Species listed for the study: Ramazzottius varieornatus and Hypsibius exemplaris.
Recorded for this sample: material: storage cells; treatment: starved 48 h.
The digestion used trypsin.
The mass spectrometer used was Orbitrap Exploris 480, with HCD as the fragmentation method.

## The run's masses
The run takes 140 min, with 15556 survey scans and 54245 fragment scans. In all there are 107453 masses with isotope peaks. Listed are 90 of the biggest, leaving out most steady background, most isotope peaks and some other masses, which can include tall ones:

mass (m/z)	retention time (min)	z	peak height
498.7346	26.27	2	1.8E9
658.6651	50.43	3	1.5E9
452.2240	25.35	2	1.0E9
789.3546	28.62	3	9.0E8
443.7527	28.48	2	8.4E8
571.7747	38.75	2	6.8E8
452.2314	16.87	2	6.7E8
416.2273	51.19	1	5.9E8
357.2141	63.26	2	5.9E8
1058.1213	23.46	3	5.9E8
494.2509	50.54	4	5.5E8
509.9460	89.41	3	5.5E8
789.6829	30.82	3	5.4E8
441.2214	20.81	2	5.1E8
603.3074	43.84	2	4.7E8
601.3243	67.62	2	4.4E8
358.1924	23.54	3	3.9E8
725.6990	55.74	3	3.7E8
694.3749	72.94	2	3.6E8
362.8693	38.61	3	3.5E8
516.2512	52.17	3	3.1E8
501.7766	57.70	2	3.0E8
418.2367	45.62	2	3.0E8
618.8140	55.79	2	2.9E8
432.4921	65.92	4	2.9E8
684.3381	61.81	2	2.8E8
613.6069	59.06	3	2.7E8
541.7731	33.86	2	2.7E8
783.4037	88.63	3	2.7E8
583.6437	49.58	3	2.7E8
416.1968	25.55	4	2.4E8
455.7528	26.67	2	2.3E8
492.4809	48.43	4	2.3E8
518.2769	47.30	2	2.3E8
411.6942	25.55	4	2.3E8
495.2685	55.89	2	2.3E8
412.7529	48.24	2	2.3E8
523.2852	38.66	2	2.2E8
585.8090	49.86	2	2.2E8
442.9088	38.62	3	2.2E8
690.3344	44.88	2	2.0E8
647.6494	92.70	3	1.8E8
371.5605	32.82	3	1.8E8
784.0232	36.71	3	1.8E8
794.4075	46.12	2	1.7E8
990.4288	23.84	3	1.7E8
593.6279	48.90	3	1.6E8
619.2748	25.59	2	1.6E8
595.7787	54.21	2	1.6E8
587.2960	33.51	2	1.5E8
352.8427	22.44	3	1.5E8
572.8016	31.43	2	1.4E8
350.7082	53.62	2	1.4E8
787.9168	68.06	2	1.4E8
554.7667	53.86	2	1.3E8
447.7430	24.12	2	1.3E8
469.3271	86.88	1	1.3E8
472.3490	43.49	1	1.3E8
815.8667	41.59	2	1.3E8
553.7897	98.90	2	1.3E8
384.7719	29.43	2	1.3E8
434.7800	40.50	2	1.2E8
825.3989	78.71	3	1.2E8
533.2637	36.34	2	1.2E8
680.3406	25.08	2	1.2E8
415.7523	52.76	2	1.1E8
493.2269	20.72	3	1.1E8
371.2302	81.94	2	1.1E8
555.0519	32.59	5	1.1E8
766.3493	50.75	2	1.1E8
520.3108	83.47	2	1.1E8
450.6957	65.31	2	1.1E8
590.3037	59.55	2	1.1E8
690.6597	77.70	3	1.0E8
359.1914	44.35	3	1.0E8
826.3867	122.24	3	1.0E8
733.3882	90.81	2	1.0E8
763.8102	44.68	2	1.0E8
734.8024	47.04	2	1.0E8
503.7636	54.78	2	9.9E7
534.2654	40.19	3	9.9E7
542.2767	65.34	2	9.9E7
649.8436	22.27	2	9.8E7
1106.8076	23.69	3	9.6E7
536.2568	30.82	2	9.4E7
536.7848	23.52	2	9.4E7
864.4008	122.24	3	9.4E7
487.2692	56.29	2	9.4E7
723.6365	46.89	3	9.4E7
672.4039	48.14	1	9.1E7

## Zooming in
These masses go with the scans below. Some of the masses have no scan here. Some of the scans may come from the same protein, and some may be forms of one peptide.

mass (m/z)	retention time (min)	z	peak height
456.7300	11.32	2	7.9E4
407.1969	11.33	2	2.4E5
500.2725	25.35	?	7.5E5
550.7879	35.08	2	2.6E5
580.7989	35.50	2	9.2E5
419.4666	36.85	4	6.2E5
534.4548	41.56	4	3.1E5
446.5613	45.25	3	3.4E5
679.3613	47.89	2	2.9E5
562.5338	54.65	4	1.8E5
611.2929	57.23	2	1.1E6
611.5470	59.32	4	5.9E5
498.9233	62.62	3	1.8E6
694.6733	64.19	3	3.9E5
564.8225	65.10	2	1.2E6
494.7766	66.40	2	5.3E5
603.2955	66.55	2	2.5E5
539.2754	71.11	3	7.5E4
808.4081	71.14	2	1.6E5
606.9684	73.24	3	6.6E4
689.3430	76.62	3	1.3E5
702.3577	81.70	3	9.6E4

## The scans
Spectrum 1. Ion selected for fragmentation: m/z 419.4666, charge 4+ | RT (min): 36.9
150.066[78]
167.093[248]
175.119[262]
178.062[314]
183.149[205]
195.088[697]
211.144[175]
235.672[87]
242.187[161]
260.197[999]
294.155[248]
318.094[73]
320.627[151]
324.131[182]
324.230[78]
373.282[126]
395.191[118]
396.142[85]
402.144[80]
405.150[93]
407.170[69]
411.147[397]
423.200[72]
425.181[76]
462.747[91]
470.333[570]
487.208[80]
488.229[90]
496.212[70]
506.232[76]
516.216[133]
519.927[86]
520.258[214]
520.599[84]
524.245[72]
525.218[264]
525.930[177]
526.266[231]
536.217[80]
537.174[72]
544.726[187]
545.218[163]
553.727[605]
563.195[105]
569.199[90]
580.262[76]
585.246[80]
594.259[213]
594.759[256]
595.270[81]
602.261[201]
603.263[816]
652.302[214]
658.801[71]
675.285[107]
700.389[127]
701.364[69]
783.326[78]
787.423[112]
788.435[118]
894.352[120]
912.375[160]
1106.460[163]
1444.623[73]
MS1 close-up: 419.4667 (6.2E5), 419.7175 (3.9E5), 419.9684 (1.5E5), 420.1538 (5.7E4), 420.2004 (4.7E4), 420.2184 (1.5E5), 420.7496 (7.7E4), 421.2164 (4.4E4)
Peaks accounted for: [(260.197, "y2"), (373.282, "y3"), (470.333, "y4"), (235.672, "y4 2+"), (700.389, "y6"), (787.423, "y7"), (462.747, "y8 2+"), (525.930, "y14 3+"), (294.155, "b3"), (423.200, "b4"), (524.245, "b5"), (488.229, "b9 2+"), (603.263, "b11 2+"), (242.187, "y2-H2O"), (506.232, "b5-H2O"), (594.259, "b11-H2O 2+"), (594.759, "b11-NH3 2+"), (318.094, "int(SDD)"), (324.131, "int(GHE)"), (324.230, "int(PIL)"), (425.181, "int(GHET)"), (526.266, "y14 3+ 13C")]
Possible peptides: {"VGHETINHSDDPILK": 0.99}

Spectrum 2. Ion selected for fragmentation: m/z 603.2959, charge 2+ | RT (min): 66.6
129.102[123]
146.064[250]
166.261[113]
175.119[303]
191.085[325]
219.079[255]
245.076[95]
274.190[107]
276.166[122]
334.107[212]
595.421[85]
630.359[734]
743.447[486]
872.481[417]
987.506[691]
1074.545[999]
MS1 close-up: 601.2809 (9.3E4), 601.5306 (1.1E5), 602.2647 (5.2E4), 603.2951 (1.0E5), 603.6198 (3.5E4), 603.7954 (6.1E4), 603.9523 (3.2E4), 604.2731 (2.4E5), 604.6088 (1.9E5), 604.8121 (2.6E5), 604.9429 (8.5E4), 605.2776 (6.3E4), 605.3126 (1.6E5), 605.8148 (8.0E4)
Peaks accounted for: [(175.119, "y1"), (274.190, "y2"), (630.359, "y5"), (743.447, "y6"), (872.481, "y7"), (987.506, "y8"), (1074.545, "y9"), (219.079, "b2"), (334.107, "b3"), (191.085, "a2"), (245.076, "int(DE)")]
Possible peptides: {"MSDEINEIVR": 0.99}

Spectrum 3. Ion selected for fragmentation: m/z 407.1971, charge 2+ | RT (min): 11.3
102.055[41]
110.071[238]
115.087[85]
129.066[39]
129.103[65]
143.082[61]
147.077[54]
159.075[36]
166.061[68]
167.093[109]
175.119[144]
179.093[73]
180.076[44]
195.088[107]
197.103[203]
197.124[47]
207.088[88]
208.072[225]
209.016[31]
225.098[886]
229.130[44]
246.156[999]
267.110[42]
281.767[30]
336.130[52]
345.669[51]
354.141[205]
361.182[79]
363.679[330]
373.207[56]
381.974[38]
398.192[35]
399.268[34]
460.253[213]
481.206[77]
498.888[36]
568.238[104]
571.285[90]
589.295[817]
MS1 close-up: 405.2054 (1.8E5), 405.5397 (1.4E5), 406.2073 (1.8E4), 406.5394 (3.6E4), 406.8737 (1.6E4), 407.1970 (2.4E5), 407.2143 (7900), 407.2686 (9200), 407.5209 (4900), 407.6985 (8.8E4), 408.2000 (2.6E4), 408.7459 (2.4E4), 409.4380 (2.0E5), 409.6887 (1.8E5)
Peaks accounted for: [(175.119, "y1"), (246.156, "y2"), (361.182, "y3"), (460.253, "y4"), (589.295, "y5"), (363.679, "y6 2+"), (225.098, "b2"), (354.141, "b3"), (568.238, "b5"), (229.130, "y2-NH3"), (571.285, "y5-H2O"), (207.088, "b2-H2O"), (336.130, "b3-H2O"), (197.103, "a2"), (398.192, "precursor-H2O 2+"), (267.110, "int(HE)"), (481.206, "int(HEVD)"), (102.055, "Imm-E"), (110.071, "Imm-H")]
Possible peptides: {"SHEVDAR": 0.99}

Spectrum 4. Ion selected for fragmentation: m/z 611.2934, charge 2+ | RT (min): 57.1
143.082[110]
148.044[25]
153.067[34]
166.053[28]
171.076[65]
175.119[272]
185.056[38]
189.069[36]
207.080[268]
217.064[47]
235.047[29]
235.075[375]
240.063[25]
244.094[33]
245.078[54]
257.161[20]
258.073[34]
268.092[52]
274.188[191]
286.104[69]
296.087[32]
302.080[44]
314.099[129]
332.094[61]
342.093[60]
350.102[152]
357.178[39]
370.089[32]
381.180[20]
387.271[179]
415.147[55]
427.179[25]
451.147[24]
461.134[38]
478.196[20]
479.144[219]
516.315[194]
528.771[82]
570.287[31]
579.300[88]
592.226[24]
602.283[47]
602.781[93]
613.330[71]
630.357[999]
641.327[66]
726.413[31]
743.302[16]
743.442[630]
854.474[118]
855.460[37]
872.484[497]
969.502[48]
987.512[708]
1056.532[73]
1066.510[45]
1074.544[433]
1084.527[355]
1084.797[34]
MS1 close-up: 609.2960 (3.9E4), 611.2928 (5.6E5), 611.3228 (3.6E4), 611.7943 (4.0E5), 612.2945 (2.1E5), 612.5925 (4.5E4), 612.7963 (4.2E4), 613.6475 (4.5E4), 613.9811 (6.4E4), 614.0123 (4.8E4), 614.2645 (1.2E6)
Against scan 2, the neutral mass is about 16.00 Da heavier. The peaks in common include scan 2's y1, y2, y5, y6, y7, y8 and y9. Shifted by that mass: scan 2's b2 to 235.075, b3 to 350.102.
Peaks accounted for: [(175.119, "y1"), (274.188, "y2"), (387.271, "y3"), (516.315, "y4"), (630.357, "y5"), (743.442, "y6"), (872.484, "y7"), (987.512, "y8"), (1074.544, "y9"), (235.075, "b2"), (350.102, "b3"), (479.144, "b4"), (592.226, "b5"), (257.161, "y2-NH3"), (613.330, "y5-NH3"), (726.413, "y6-NH3"), (854.474, "y7-H2O"), (855.460, "y7-NH3"), (969.502, "y8-H2O"), (1056.532, "y9-H2O"), (528.771, "y9-H2O 2+"), (171.076, "b2-CH4SO"), (217.064, "b2-H2O"), (286.104, "b3-CH4SO"), (332.094, "b3-H2O"), (415.147, "b4-CH4SO"), (461.134, "b4-H2O"), (207.080, "a2"), (451.147, "a4"), (602.283, "precursor-H2O 2+"), (602.781, "precursor-NH3 2+"), (244.094, "int(NE)"), (245.078, "int(DE)"), (357.178, "int(EIN)")]
Possible peptides: {"M(ox)SDEINEIVR": 0.99}

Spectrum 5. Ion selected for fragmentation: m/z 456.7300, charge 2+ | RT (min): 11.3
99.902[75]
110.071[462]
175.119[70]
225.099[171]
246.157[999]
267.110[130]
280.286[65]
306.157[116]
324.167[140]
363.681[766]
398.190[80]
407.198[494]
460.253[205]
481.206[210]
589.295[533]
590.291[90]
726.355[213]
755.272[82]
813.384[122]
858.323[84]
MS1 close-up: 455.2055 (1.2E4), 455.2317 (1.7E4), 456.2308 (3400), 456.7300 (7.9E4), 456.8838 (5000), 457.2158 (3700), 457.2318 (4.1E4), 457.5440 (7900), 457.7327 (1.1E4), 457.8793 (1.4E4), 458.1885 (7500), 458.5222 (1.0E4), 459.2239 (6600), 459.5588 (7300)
Relative to scan 3, the neutral mass is about 99.07 Da heavier. The two peak together, so the shorter may have broken off the longer in the ion source. Recurring here: scan 3's y1, y2, y4, y5 and y6 2+. Shifted by that mass: that scan's b2 to 324.167 (b3 here).
Peaks accounted for: [(175.119, "y1"), (246.157, "y2"), (460.253, "y4"), (589.295, "y5"), (726.355, "y6"), (363.681, "y6 2+"), (813.384, "y7"), (407.198, "y7 2+"), (324.167, "b3"), (398.190, "y7-H2O 2+"), (306.157, "b3-H2O"), (225.099, "int(SH)"), (267.110, "int(HE)"), (481.206, "int(HEVD)"), (110.071, "Imm-H")]
Possible peptides: {"VSHEVDAR": 0.99}

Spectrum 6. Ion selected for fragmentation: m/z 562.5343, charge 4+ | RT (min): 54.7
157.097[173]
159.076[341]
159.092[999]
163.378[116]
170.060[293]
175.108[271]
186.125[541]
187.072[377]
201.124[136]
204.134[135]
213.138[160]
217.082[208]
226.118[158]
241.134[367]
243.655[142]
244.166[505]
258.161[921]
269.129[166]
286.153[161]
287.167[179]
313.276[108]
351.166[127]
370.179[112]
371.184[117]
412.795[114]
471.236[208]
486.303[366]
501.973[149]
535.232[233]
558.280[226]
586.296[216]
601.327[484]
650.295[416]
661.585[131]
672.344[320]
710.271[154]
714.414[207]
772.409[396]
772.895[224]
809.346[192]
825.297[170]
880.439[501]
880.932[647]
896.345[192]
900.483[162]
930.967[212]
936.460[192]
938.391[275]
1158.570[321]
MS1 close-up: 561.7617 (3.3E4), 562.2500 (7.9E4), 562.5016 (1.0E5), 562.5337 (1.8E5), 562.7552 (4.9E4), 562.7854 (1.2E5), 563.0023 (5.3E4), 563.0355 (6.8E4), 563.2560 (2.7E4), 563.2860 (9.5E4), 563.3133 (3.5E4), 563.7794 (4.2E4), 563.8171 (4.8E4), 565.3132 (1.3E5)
Peaks accounted for: [(244.166, "y2"), (486.303, "y4"), (243.655, "y4 2+"), (601.327, "y5"), (714.414, "y6"), (900.483, "y8"), (1158.570, "y10"), (672.344, "y12 2+"), (772.409, "y14 2+"), (558.280, "y15 3+"), (880.439, "y16 2+"), (930.967, "y17 2+"), (286.153, "b2"), (258.161, "a2"), (159.076, "int(AD-CO)"), (186.125, "int(GK)"), (187.072, "int(AD)"), (201.124, "int(VT)"), (217.082, "int(SE)"), (159.092, "Imm-W")]
Possible peptides: {"WVTTSESIGKEEADIDNKPK": 0.99}

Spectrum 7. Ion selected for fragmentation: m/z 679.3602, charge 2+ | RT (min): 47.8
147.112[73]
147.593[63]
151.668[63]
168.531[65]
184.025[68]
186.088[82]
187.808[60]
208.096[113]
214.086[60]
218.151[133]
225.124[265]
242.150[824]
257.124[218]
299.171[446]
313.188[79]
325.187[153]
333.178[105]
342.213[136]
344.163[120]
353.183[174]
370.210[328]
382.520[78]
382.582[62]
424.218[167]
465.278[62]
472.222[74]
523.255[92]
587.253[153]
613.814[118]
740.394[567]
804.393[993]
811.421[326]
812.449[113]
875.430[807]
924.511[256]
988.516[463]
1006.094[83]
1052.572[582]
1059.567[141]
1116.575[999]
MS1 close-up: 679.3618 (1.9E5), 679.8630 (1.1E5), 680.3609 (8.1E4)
Peaks accounted for: [(147.112, "y1"), (218.151, "y2"), (333.178, "y3"), (804.393, "y7"), (875.430, "y8"), (988.516, "y9"), (1116.575, "y11"), (242.150, "b2"), (299.171, "b3"), (370.210, "b4"), (740.394, "y7-CH4SO"), (1052.572, "y11-CH4SO"), (613.814, "y12-H2O 2+"), (225.124, "b2-NH3"), (353.183, "b4-NH3"), (465.278, "b5-H2O"), (342.213, "a4"), (186.088, "int(QG)"), (257.124, "int(QGA)"), (313.188, "int(GAIA)"), (344.163, "int(PM(ox)V)"), (472.222, "int(PM(ox)VQ)"), (587.253, "int(PM(ox)VQD)")]
Possible peptides: {"LQGAIAPM(ox)VQDAK": 0.99}

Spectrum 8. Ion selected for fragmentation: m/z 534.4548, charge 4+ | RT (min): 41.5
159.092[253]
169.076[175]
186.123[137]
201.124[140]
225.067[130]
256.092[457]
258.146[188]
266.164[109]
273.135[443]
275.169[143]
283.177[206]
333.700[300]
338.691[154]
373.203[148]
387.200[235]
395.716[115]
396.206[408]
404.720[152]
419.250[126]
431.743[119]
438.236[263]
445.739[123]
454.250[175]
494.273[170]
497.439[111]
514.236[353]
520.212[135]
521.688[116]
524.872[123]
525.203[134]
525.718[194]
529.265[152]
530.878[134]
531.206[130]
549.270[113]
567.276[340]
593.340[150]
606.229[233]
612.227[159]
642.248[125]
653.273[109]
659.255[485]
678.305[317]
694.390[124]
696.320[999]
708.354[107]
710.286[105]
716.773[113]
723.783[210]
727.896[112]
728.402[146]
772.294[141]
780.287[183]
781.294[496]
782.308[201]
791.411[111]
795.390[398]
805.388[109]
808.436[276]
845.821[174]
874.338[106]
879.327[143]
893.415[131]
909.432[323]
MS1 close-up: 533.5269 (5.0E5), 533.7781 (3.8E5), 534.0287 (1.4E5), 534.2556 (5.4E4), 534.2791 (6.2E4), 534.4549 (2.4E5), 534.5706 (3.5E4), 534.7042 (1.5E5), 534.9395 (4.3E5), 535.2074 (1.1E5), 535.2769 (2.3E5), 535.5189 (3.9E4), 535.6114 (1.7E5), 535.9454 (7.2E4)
Peaks accounted for: none made
Possible peptides: unidentified
Some peaks fit a peptide that may have been co-isolated: HKLDVTNVEEYQK, charge 3, m/z 534.94; its peaks: b2 266.164, y2 275.169, y3 438.236, b4 494.273, y4 567.276, b5 593.340, b6 694.390, y5 696.320, y6 795.390, b7 808.436, y7 909.432

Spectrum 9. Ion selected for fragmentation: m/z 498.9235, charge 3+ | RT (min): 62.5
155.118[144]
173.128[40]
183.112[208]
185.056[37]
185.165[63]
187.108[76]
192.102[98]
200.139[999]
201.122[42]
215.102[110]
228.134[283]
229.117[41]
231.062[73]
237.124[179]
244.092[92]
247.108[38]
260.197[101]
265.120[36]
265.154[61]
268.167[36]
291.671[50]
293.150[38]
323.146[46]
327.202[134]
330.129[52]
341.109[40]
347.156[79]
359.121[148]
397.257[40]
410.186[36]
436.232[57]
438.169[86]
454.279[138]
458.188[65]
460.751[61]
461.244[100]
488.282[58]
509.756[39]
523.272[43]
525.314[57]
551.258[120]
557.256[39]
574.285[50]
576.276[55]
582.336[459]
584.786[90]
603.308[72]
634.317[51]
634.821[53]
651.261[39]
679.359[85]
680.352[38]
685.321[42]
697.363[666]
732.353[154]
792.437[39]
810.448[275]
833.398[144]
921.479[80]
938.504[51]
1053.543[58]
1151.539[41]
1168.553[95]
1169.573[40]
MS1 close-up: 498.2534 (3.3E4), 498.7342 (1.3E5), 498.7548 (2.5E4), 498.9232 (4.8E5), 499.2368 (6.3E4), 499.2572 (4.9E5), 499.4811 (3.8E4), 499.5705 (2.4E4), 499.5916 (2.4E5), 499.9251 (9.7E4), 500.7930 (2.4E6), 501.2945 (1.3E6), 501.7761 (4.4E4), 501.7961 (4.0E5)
Peaks accounted for: [(260.197, "y2"), (397.257, "y3"), (454.279, "y4"), (525.314, "y5"), (582.336, "y6"), (291.671, "y6 2+"), (697.363, "y7"), (810.448, "y8"), (938.504, "y9"), (1053.543, "y10"), (1168.553, "y11"), (584.786, "y11 2+"), (634.317, "y12 2+"), (228.134, "b2"), (327.202, "b3"), (557.256, "b5"), (685.321, "b6"), (679.359, "y7-H2O"), (792.437, "y8-H2O"), (921.479, "y9-NH3"), (460.751, "y9-H2O 2+"), (461.244, "y9-NH3 2+"), (1151.539, "y11-NH3"), (576.276, "y11-NH3 2+"), (200.139, "a2"), (187.108, "int(VD-CO)"), (201.122, "int(LD-CO)"), (215.102, "int(VD)"), (229.117, "int(LD)"), (231.062, "int(DD)"), (244.092, "int(DQ)"), (323.146, "int(GAGH)"), (330.129, "int(VDD)"), (359.121, "int(DDQ)"), (458.188, "int(VDDQ)"), (634.821, "y12 2+ 13C")]
Possible peptides: {"NLVDDQLDGAGHLK": 0.99}

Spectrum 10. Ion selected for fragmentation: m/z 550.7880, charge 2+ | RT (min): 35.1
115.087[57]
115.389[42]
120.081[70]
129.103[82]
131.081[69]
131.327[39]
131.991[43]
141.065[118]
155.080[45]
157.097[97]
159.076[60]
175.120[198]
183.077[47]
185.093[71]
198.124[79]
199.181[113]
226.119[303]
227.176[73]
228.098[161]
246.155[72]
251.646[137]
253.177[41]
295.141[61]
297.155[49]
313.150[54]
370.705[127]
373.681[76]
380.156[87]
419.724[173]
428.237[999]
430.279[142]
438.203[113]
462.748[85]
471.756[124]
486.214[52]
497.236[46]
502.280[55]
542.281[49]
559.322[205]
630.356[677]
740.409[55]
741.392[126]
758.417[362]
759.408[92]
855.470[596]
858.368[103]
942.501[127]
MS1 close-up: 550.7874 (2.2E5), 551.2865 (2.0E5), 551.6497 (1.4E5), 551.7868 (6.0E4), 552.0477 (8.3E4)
Peaks accounted for: [(175.120, "y1"), (246.155, "y2"), (430.279, "y4"), (559.322, "y5"), (630.356, "y6"), (758.417, "y7"), (855.470, "y8"), (428.237, "y8 2+"), (942.501, "y9"), (471.756, "y9 2+"), (159.076, "b2"), (740.409, "y7-H2O"), (741.392, "y7-NH3"), (370.705, "y7-H2O 2+"), (419.724, "y8-NH3 2+"), (462.748, "y9-H2O 2+"), (141.065, "b2-H2O"), (228.098, "b3-H2O"), (131.081, "a2"), (542.281, "precursor-NH3 2+"), (157.097, "int(SP-CO)"), (185.093, "int(SP)"), (198.124, "int(PQ-CO)"), (226.119, "int(PQ)"), (295.141, "int(SPQ-H2O)"), (297.155, "int(PQA)"), (313.150, "int(SPQ)"), (497.236, "int(PQAEA)")]
Possible peptides: {"GTSPQAEALAR": 0.99}

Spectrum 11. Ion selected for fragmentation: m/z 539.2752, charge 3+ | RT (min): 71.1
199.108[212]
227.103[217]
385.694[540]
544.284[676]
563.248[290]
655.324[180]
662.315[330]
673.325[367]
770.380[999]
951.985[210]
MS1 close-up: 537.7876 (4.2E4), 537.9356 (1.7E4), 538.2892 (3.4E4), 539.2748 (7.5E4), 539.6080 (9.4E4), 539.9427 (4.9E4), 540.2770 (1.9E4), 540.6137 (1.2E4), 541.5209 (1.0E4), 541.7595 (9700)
Peaks accounted for: [(544.284, "y5"), (673.325, "y6"), (770.380, "y7"), (385.694, "y7 2+"), (563.248, "b5"), (662.315, "b6"), (199.108, "int(TP)"), (227.103, "int(PE)")]
Possible peptides: {"QFTDAVLAPEGTPNR": 0.90}

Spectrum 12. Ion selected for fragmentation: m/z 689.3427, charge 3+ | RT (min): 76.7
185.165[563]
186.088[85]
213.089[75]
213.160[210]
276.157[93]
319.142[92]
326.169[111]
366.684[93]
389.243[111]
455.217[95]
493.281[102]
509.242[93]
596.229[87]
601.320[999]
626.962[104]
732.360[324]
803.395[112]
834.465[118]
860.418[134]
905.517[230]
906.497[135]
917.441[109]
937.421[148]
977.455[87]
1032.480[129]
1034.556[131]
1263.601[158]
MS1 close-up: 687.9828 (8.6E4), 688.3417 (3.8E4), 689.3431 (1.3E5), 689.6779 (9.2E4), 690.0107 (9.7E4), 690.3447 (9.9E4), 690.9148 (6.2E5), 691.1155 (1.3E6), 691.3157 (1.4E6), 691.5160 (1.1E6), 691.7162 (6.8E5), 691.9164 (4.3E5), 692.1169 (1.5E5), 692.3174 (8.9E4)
Peaks accounted for: [(276.157, "y2"), (389.243, "y3"), (601.320, "y5"), (732.360, "y6"), (366.684, "y6 2+"), (803.395, "y7"), (860.418, "y8"), (917.441, "y9"), (1032.480, "y10"), (213.160, "b2"), (834.465, "b7"), (905.517, "b8"), (1034.556, "b9"), (1263.601, "b12"), (185.165, "a2"), (186.088, "int(GGA)"), (213.089, "int(PD)"), (326.169, "int(PDL)"), (455.217, "int(PDLE)"), (493.281, "int(ILHE)")]
Possible peptides: {"LVILHEEAEDGGAMPDLEK": 0.99}

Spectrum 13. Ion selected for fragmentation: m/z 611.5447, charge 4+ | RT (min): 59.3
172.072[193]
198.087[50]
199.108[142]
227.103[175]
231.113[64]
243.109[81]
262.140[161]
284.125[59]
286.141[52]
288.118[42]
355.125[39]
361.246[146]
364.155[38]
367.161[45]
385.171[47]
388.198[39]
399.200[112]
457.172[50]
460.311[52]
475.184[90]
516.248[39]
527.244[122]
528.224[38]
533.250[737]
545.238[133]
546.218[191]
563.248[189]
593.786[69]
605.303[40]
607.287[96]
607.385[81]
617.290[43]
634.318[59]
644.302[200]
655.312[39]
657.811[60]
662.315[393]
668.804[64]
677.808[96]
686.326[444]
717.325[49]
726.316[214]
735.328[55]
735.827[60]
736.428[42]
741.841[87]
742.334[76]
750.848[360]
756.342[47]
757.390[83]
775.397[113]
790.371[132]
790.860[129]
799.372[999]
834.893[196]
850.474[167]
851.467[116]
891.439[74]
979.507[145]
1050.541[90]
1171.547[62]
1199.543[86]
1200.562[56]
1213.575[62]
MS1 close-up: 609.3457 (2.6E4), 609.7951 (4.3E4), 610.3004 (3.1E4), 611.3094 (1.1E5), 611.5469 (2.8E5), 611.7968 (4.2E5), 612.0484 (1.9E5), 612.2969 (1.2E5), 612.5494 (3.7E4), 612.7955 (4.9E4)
Against scan 11, the neutral mass is about 827.35 Da heavier. Shared peaks include scan 11's b5 and b6. Shifted by that mass, divided by the ion's charge: scan 11's y7 2+ to 799.372 (y14 2+ here).
Peaks accounted for: [(262.140, "y2"), (399.200, "y3"), (717.325, "y6"), (1213.575, "y10"), (607.287, "y10 2+"), (657.811, "y11 2+"), (686.326, "y12 2+"), (750.848, "y13 2+"), (799.372, "y14 2+"), (533.250, "y14 3+"), (834.893, "y15 2+"), (891.439, "y16 2+"), (563.248, "b5"), (662.315, "b6"), (775.397, "b7"), (677.808, "y12-NH3 2+"), (741.841, "y13-H2O 2+"), (742.334, "y13-NH3 2+"), (790.371, "y14-H2O 2+"), (790.860, "y14-NH3 2+"), (475.184, "b4-NH3"), (545.238, "b5-H2O"), (546.218, "b5-NH3"), (644.302, "b6-H2O"), (757.390, "b7-H2O"), (634.318, "a6"), (172.072, "int(GN)"), (199.108, "int(TP)"), (227.103, "int(PE)"), (284.125, "int(PEG)"), (286.141, "int(DAV)"), (288.118, "int(TDA)"), (385.171, "int(PEGT)")]
Possible peptides: {"QFTDAVLAPEGTPNREGNFHDK": 0.99}

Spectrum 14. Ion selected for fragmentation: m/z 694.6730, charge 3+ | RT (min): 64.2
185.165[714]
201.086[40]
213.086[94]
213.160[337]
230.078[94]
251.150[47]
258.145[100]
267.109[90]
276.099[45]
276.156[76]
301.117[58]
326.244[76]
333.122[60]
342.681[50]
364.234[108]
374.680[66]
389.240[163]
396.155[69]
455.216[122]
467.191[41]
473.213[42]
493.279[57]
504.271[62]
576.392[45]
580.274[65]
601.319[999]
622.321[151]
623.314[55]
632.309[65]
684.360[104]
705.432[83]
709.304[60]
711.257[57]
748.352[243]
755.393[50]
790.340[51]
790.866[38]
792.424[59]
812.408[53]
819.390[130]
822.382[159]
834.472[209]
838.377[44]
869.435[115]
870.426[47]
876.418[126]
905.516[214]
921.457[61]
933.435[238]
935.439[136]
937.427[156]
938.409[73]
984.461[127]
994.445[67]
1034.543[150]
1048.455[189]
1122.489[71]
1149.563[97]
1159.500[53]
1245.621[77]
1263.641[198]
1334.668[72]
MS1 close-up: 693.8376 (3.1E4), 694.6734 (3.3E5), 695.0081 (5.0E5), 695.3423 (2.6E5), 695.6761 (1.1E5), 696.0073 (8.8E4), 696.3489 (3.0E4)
Relative to scan 12, this peptide measures about 15.99 Da heavier. The peaks in common include scan 12's b2, b7, b8, b9, y2, y3 and y5. Moved by the same mass, divided by the ion's charge: scan 12's y6 to 748.352, y6 2+ to 374.680, y7 to 819.390, y8 to 876.418, y9 to 933.435.
Peaks accounted for: [(276.156, "y2"), (389.240, "y3"), (504.271, "y4"), (601.319, "y5"), (748.352, "y6"), (374.680, "y6 2+"), (819.390, "y7"), (876.418, "y8"), (933.435, "y9"), (1048.455, "y10"), (935.439, "y17 2+"), (213.160, "b2"), (326.244, "b3"), (576.392, "b5"), (705.432, "b6"), (834.472, "b7"), (905.516, "b8"), (1034.543, "b9"), (1149.563, "b10"), (1263.641, "b12"), (632.309, "b12 2+"), (1334.668, "b13"), (258.145, "y2-H2O"), (684.360, "y6-CH4SO"), (342.681, "y6-CH4SO 2+"), (755.393, "y7-CH4SO"), (869.435, "y9-CH4SO"), (984.461, "y10-CH4SO"), (1159.500, "y11-H2O"), (1245.621, "b12-H2O"), (623.314, "b12-H2O 2+"), (838.377, "b16-H2O 2+"), (185.165, "a2"), (201.086, "int(EA)"), (213.086, "int(PD)"), (230.078, "int(DGG)"), (251.150, "int(LH)"), (267.109, "int(HE)"), (276.099, "int(GAM(ox))"), (301.117, "int(DGGA)"), (333.122, "int(GGAM(ox))"), (364.234, "int(ILH)"), (455.216, "int(PDLE)"), (467.191, "int(HEEA)"), (493.279, "int(ILHE)")]
Possible peptides: {"LVILHEEAEDGGAM(ox)PDLEK": 0.99}

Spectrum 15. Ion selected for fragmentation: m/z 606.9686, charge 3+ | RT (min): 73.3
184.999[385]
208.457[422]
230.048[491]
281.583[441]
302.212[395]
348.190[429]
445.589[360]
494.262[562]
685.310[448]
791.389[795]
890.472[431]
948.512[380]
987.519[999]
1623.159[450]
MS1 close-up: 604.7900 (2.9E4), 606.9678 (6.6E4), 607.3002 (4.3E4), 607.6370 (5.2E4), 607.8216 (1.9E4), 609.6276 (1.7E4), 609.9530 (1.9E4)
Peaks accounted for: [(348.190, "y4"), (791.389, "y9"), (890.472, "y10"), (987.519, "y11"), (494.262, "y11 2+"), (685.310, "b7")]
Possible peptides: {"LSGDTPNFPVGESGISGGK": 0.90}

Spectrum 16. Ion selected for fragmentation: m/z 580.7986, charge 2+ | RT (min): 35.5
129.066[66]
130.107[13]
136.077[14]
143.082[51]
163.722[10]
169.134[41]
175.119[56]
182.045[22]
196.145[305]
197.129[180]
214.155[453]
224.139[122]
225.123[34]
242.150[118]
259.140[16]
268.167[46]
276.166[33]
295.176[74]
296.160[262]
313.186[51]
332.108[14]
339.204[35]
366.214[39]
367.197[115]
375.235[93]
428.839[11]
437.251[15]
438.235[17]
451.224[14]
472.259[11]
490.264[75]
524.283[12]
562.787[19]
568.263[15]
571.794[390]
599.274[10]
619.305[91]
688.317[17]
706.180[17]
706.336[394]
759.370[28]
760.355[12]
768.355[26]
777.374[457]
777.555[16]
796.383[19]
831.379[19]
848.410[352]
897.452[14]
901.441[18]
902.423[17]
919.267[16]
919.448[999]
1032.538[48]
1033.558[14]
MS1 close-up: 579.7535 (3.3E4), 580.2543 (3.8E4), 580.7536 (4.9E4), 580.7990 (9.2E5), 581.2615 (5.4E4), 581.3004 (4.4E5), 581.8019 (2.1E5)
Peaks accounted for: [(175.119, "y1"), (276.166, "y2"), (375.235, "y3"), (490.264, "y4"), (619.305, "y5"), (706.336, "y6"), (777.374, "y7"), (848.410, "y8"), (919.448, "y9"), (1032.538, "y10"), (242.150, "b2"), (313.186, "b3"), (259.140, "y2-NH3"), (759.370, "y7-H2O"), (760.355, "y7-NH3"), (831.379, "y8-NH3"), (901.441, "y9-H2O"), (902.423, "y9-NH3"), (451.224, "y9-H2O 2+"), (224.139, "b2-H2O"), (225.123, "b2-NH3"), (295.176, "b3-H2O"), (296.160, "b3-NH3"), (366.214, "b4-H2O"), (367.197, "b4-NH3"), (437.251, "b5-H2O"), (438.235, "b5-NH3"), (524.283, "b6-H2O"), (768.355, "b8-H2O"), (214.155, "a2"), (571.794, "precursor-H2O 2+"), (143.082, "int(AA)"), (332.108, "int(SED)")]
Possible peptides: {"QIAAASEDVTR": 0.99}

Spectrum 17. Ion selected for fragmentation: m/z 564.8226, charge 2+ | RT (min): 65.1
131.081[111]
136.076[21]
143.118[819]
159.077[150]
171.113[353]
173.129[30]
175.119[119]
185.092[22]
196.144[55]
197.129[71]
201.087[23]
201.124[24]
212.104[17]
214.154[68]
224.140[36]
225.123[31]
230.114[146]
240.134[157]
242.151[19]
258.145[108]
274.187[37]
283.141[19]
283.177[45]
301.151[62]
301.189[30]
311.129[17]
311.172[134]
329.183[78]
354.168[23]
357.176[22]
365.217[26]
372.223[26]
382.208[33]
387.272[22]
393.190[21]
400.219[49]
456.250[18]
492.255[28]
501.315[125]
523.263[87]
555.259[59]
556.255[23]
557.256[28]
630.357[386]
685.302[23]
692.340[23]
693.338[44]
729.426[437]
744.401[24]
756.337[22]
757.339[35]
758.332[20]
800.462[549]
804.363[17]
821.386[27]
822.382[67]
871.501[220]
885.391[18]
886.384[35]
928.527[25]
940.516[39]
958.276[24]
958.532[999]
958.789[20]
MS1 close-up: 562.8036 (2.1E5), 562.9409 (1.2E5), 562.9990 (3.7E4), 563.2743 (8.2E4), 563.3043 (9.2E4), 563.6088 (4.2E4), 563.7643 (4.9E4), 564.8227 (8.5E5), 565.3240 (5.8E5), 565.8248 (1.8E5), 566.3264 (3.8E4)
Peaks accounted for: [(175.119, "y1"), (274.187, "y2"), (387.272, "y3"), (501.315, "y4"), (630.357, "y5"), (729.426, "y6"), (365.217, "y6 2+"), (800.462, "y7"), (871.501, "y8"), (958.532, "y9"), (171.113, "b2"), (258.145, "b3"), (329.183, "b4"), (400.219, "b5"), (940.516, "y9-H2O"), (240.134, "b3-H2O"), (311.172, "b4-H2O"), (382.208, "b5-H2O"), (143.118, "a2"), (301.189, "a4"), (372.223, "a5"), (131.081, "int(SA-CO)"), (159.077, "int(SA)"), (212.104, "int(SAA-H2O)"), (230.114, "int(SAA)"), (242.151, "int(AAV)"), (357.176, "int(ENL)")]
Possible peptides: {"AVSAAVENLVR": 0.99}

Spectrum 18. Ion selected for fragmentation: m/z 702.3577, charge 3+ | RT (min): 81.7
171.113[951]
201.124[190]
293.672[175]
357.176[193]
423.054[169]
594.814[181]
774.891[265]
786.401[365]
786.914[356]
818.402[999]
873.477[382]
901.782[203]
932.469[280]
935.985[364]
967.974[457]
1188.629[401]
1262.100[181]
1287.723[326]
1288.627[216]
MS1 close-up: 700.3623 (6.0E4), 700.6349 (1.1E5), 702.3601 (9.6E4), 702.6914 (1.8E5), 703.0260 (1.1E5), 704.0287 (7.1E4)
Peaks accounted for: [(873.477, "y8"), (1188.629, "y11"), (594.814, "y11 2+"), (774.891, "y14 2+"), (818.402, "y15 2+"), (932.469, "y17 2+"), (967.974, "y18 2+"), (171.113, "b2"), (357.176, "b4"), (786.401, "y15-CH4SO 2+"), (201.124, "int(IS)")]
Possible peptides: {"AVADISNM(ox)VDSLAELRAEGK": 0.90}

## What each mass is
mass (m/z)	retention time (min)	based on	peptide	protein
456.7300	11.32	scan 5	VSHEVDAR	Vinculin (A0A1D1UCH8)
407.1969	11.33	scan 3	SHEVDAR	Vinculin (A0A1D1UCH8)
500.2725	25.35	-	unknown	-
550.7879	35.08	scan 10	GTSPQAEALAR	Vinculin (A0A1D1UCH8)
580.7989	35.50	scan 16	QIAAASEDVTR	Vinculin (A0A1D1UCH8)
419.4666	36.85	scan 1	VGHETINHSDDPILK	Vinculin (A0A1D1UCH8)
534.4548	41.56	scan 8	unknown	-
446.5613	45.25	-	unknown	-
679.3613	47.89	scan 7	LQGAIAPM(ox)VQDAK	Vinculin (A0A1D1UCH8)
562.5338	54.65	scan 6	WVTTSESIGKEEADIDNKPK	NECAP PHear domain-containing protein (A0A1D1VA71)
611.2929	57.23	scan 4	M(ox)SDEINEIVR	Vinculin (A0A1D1UCH8)
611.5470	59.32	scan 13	QFTDAVLAPEGTPNREGNFHDK	Vinculin (A0A1D1UCH8)
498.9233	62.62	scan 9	NLVDDQLDGAGHLK	Vinculin (A0A1D1UCH8)
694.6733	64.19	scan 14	LVILHEEAEDGGAM(ox)PDLEK	Vinculin (A0A1D1UCH8)
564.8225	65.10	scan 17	AVSAAVENLVR	Vinculin (A0A1D1UCH8)
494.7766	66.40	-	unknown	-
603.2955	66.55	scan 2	MSDEINEIVR	Vinculin (A0A1D1UCH8)
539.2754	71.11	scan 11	QFTDAVLAPEGTPNR	Vinculin (A0A1D1UCH8)
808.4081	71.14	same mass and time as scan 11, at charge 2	QFTDAVLAPEGTPNR	Vinculin (A0A1D1UCH8)
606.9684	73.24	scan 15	LSGDTPNFPVGESGISGGK	NECAP PHear domain-containing protein (A0A1D1VA71)
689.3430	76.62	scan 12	LVILHEEAEDGGAMPDLEK	Vinculin (A0A1D1UCH8)
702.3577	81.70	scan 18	AVADISNM(ox)VDSLAELRAEGK	Vinculin (A0A1D1UCH8)

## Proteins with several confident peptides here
- Scans 1, 2, 3, 4, 5, 7, 9, 10, 11, 12, 13, 14, 16, 17 and 18: 13 peptides of Vinculin (RvY_00232, A0A1D1UCH8). These scans cover residues 23-41, 45-70, 170-177, 236-245, 323-353, 500-521, 604-617, 683-695 and 904-914 of its 1015 residues.
- Scans 6 and 15: 2 peptides of NECAP PHear domain-containing protein (RvY_08946-1, A0A1D1VA71). These scans cover residues 126-145 and 218-236 of its 274 residues.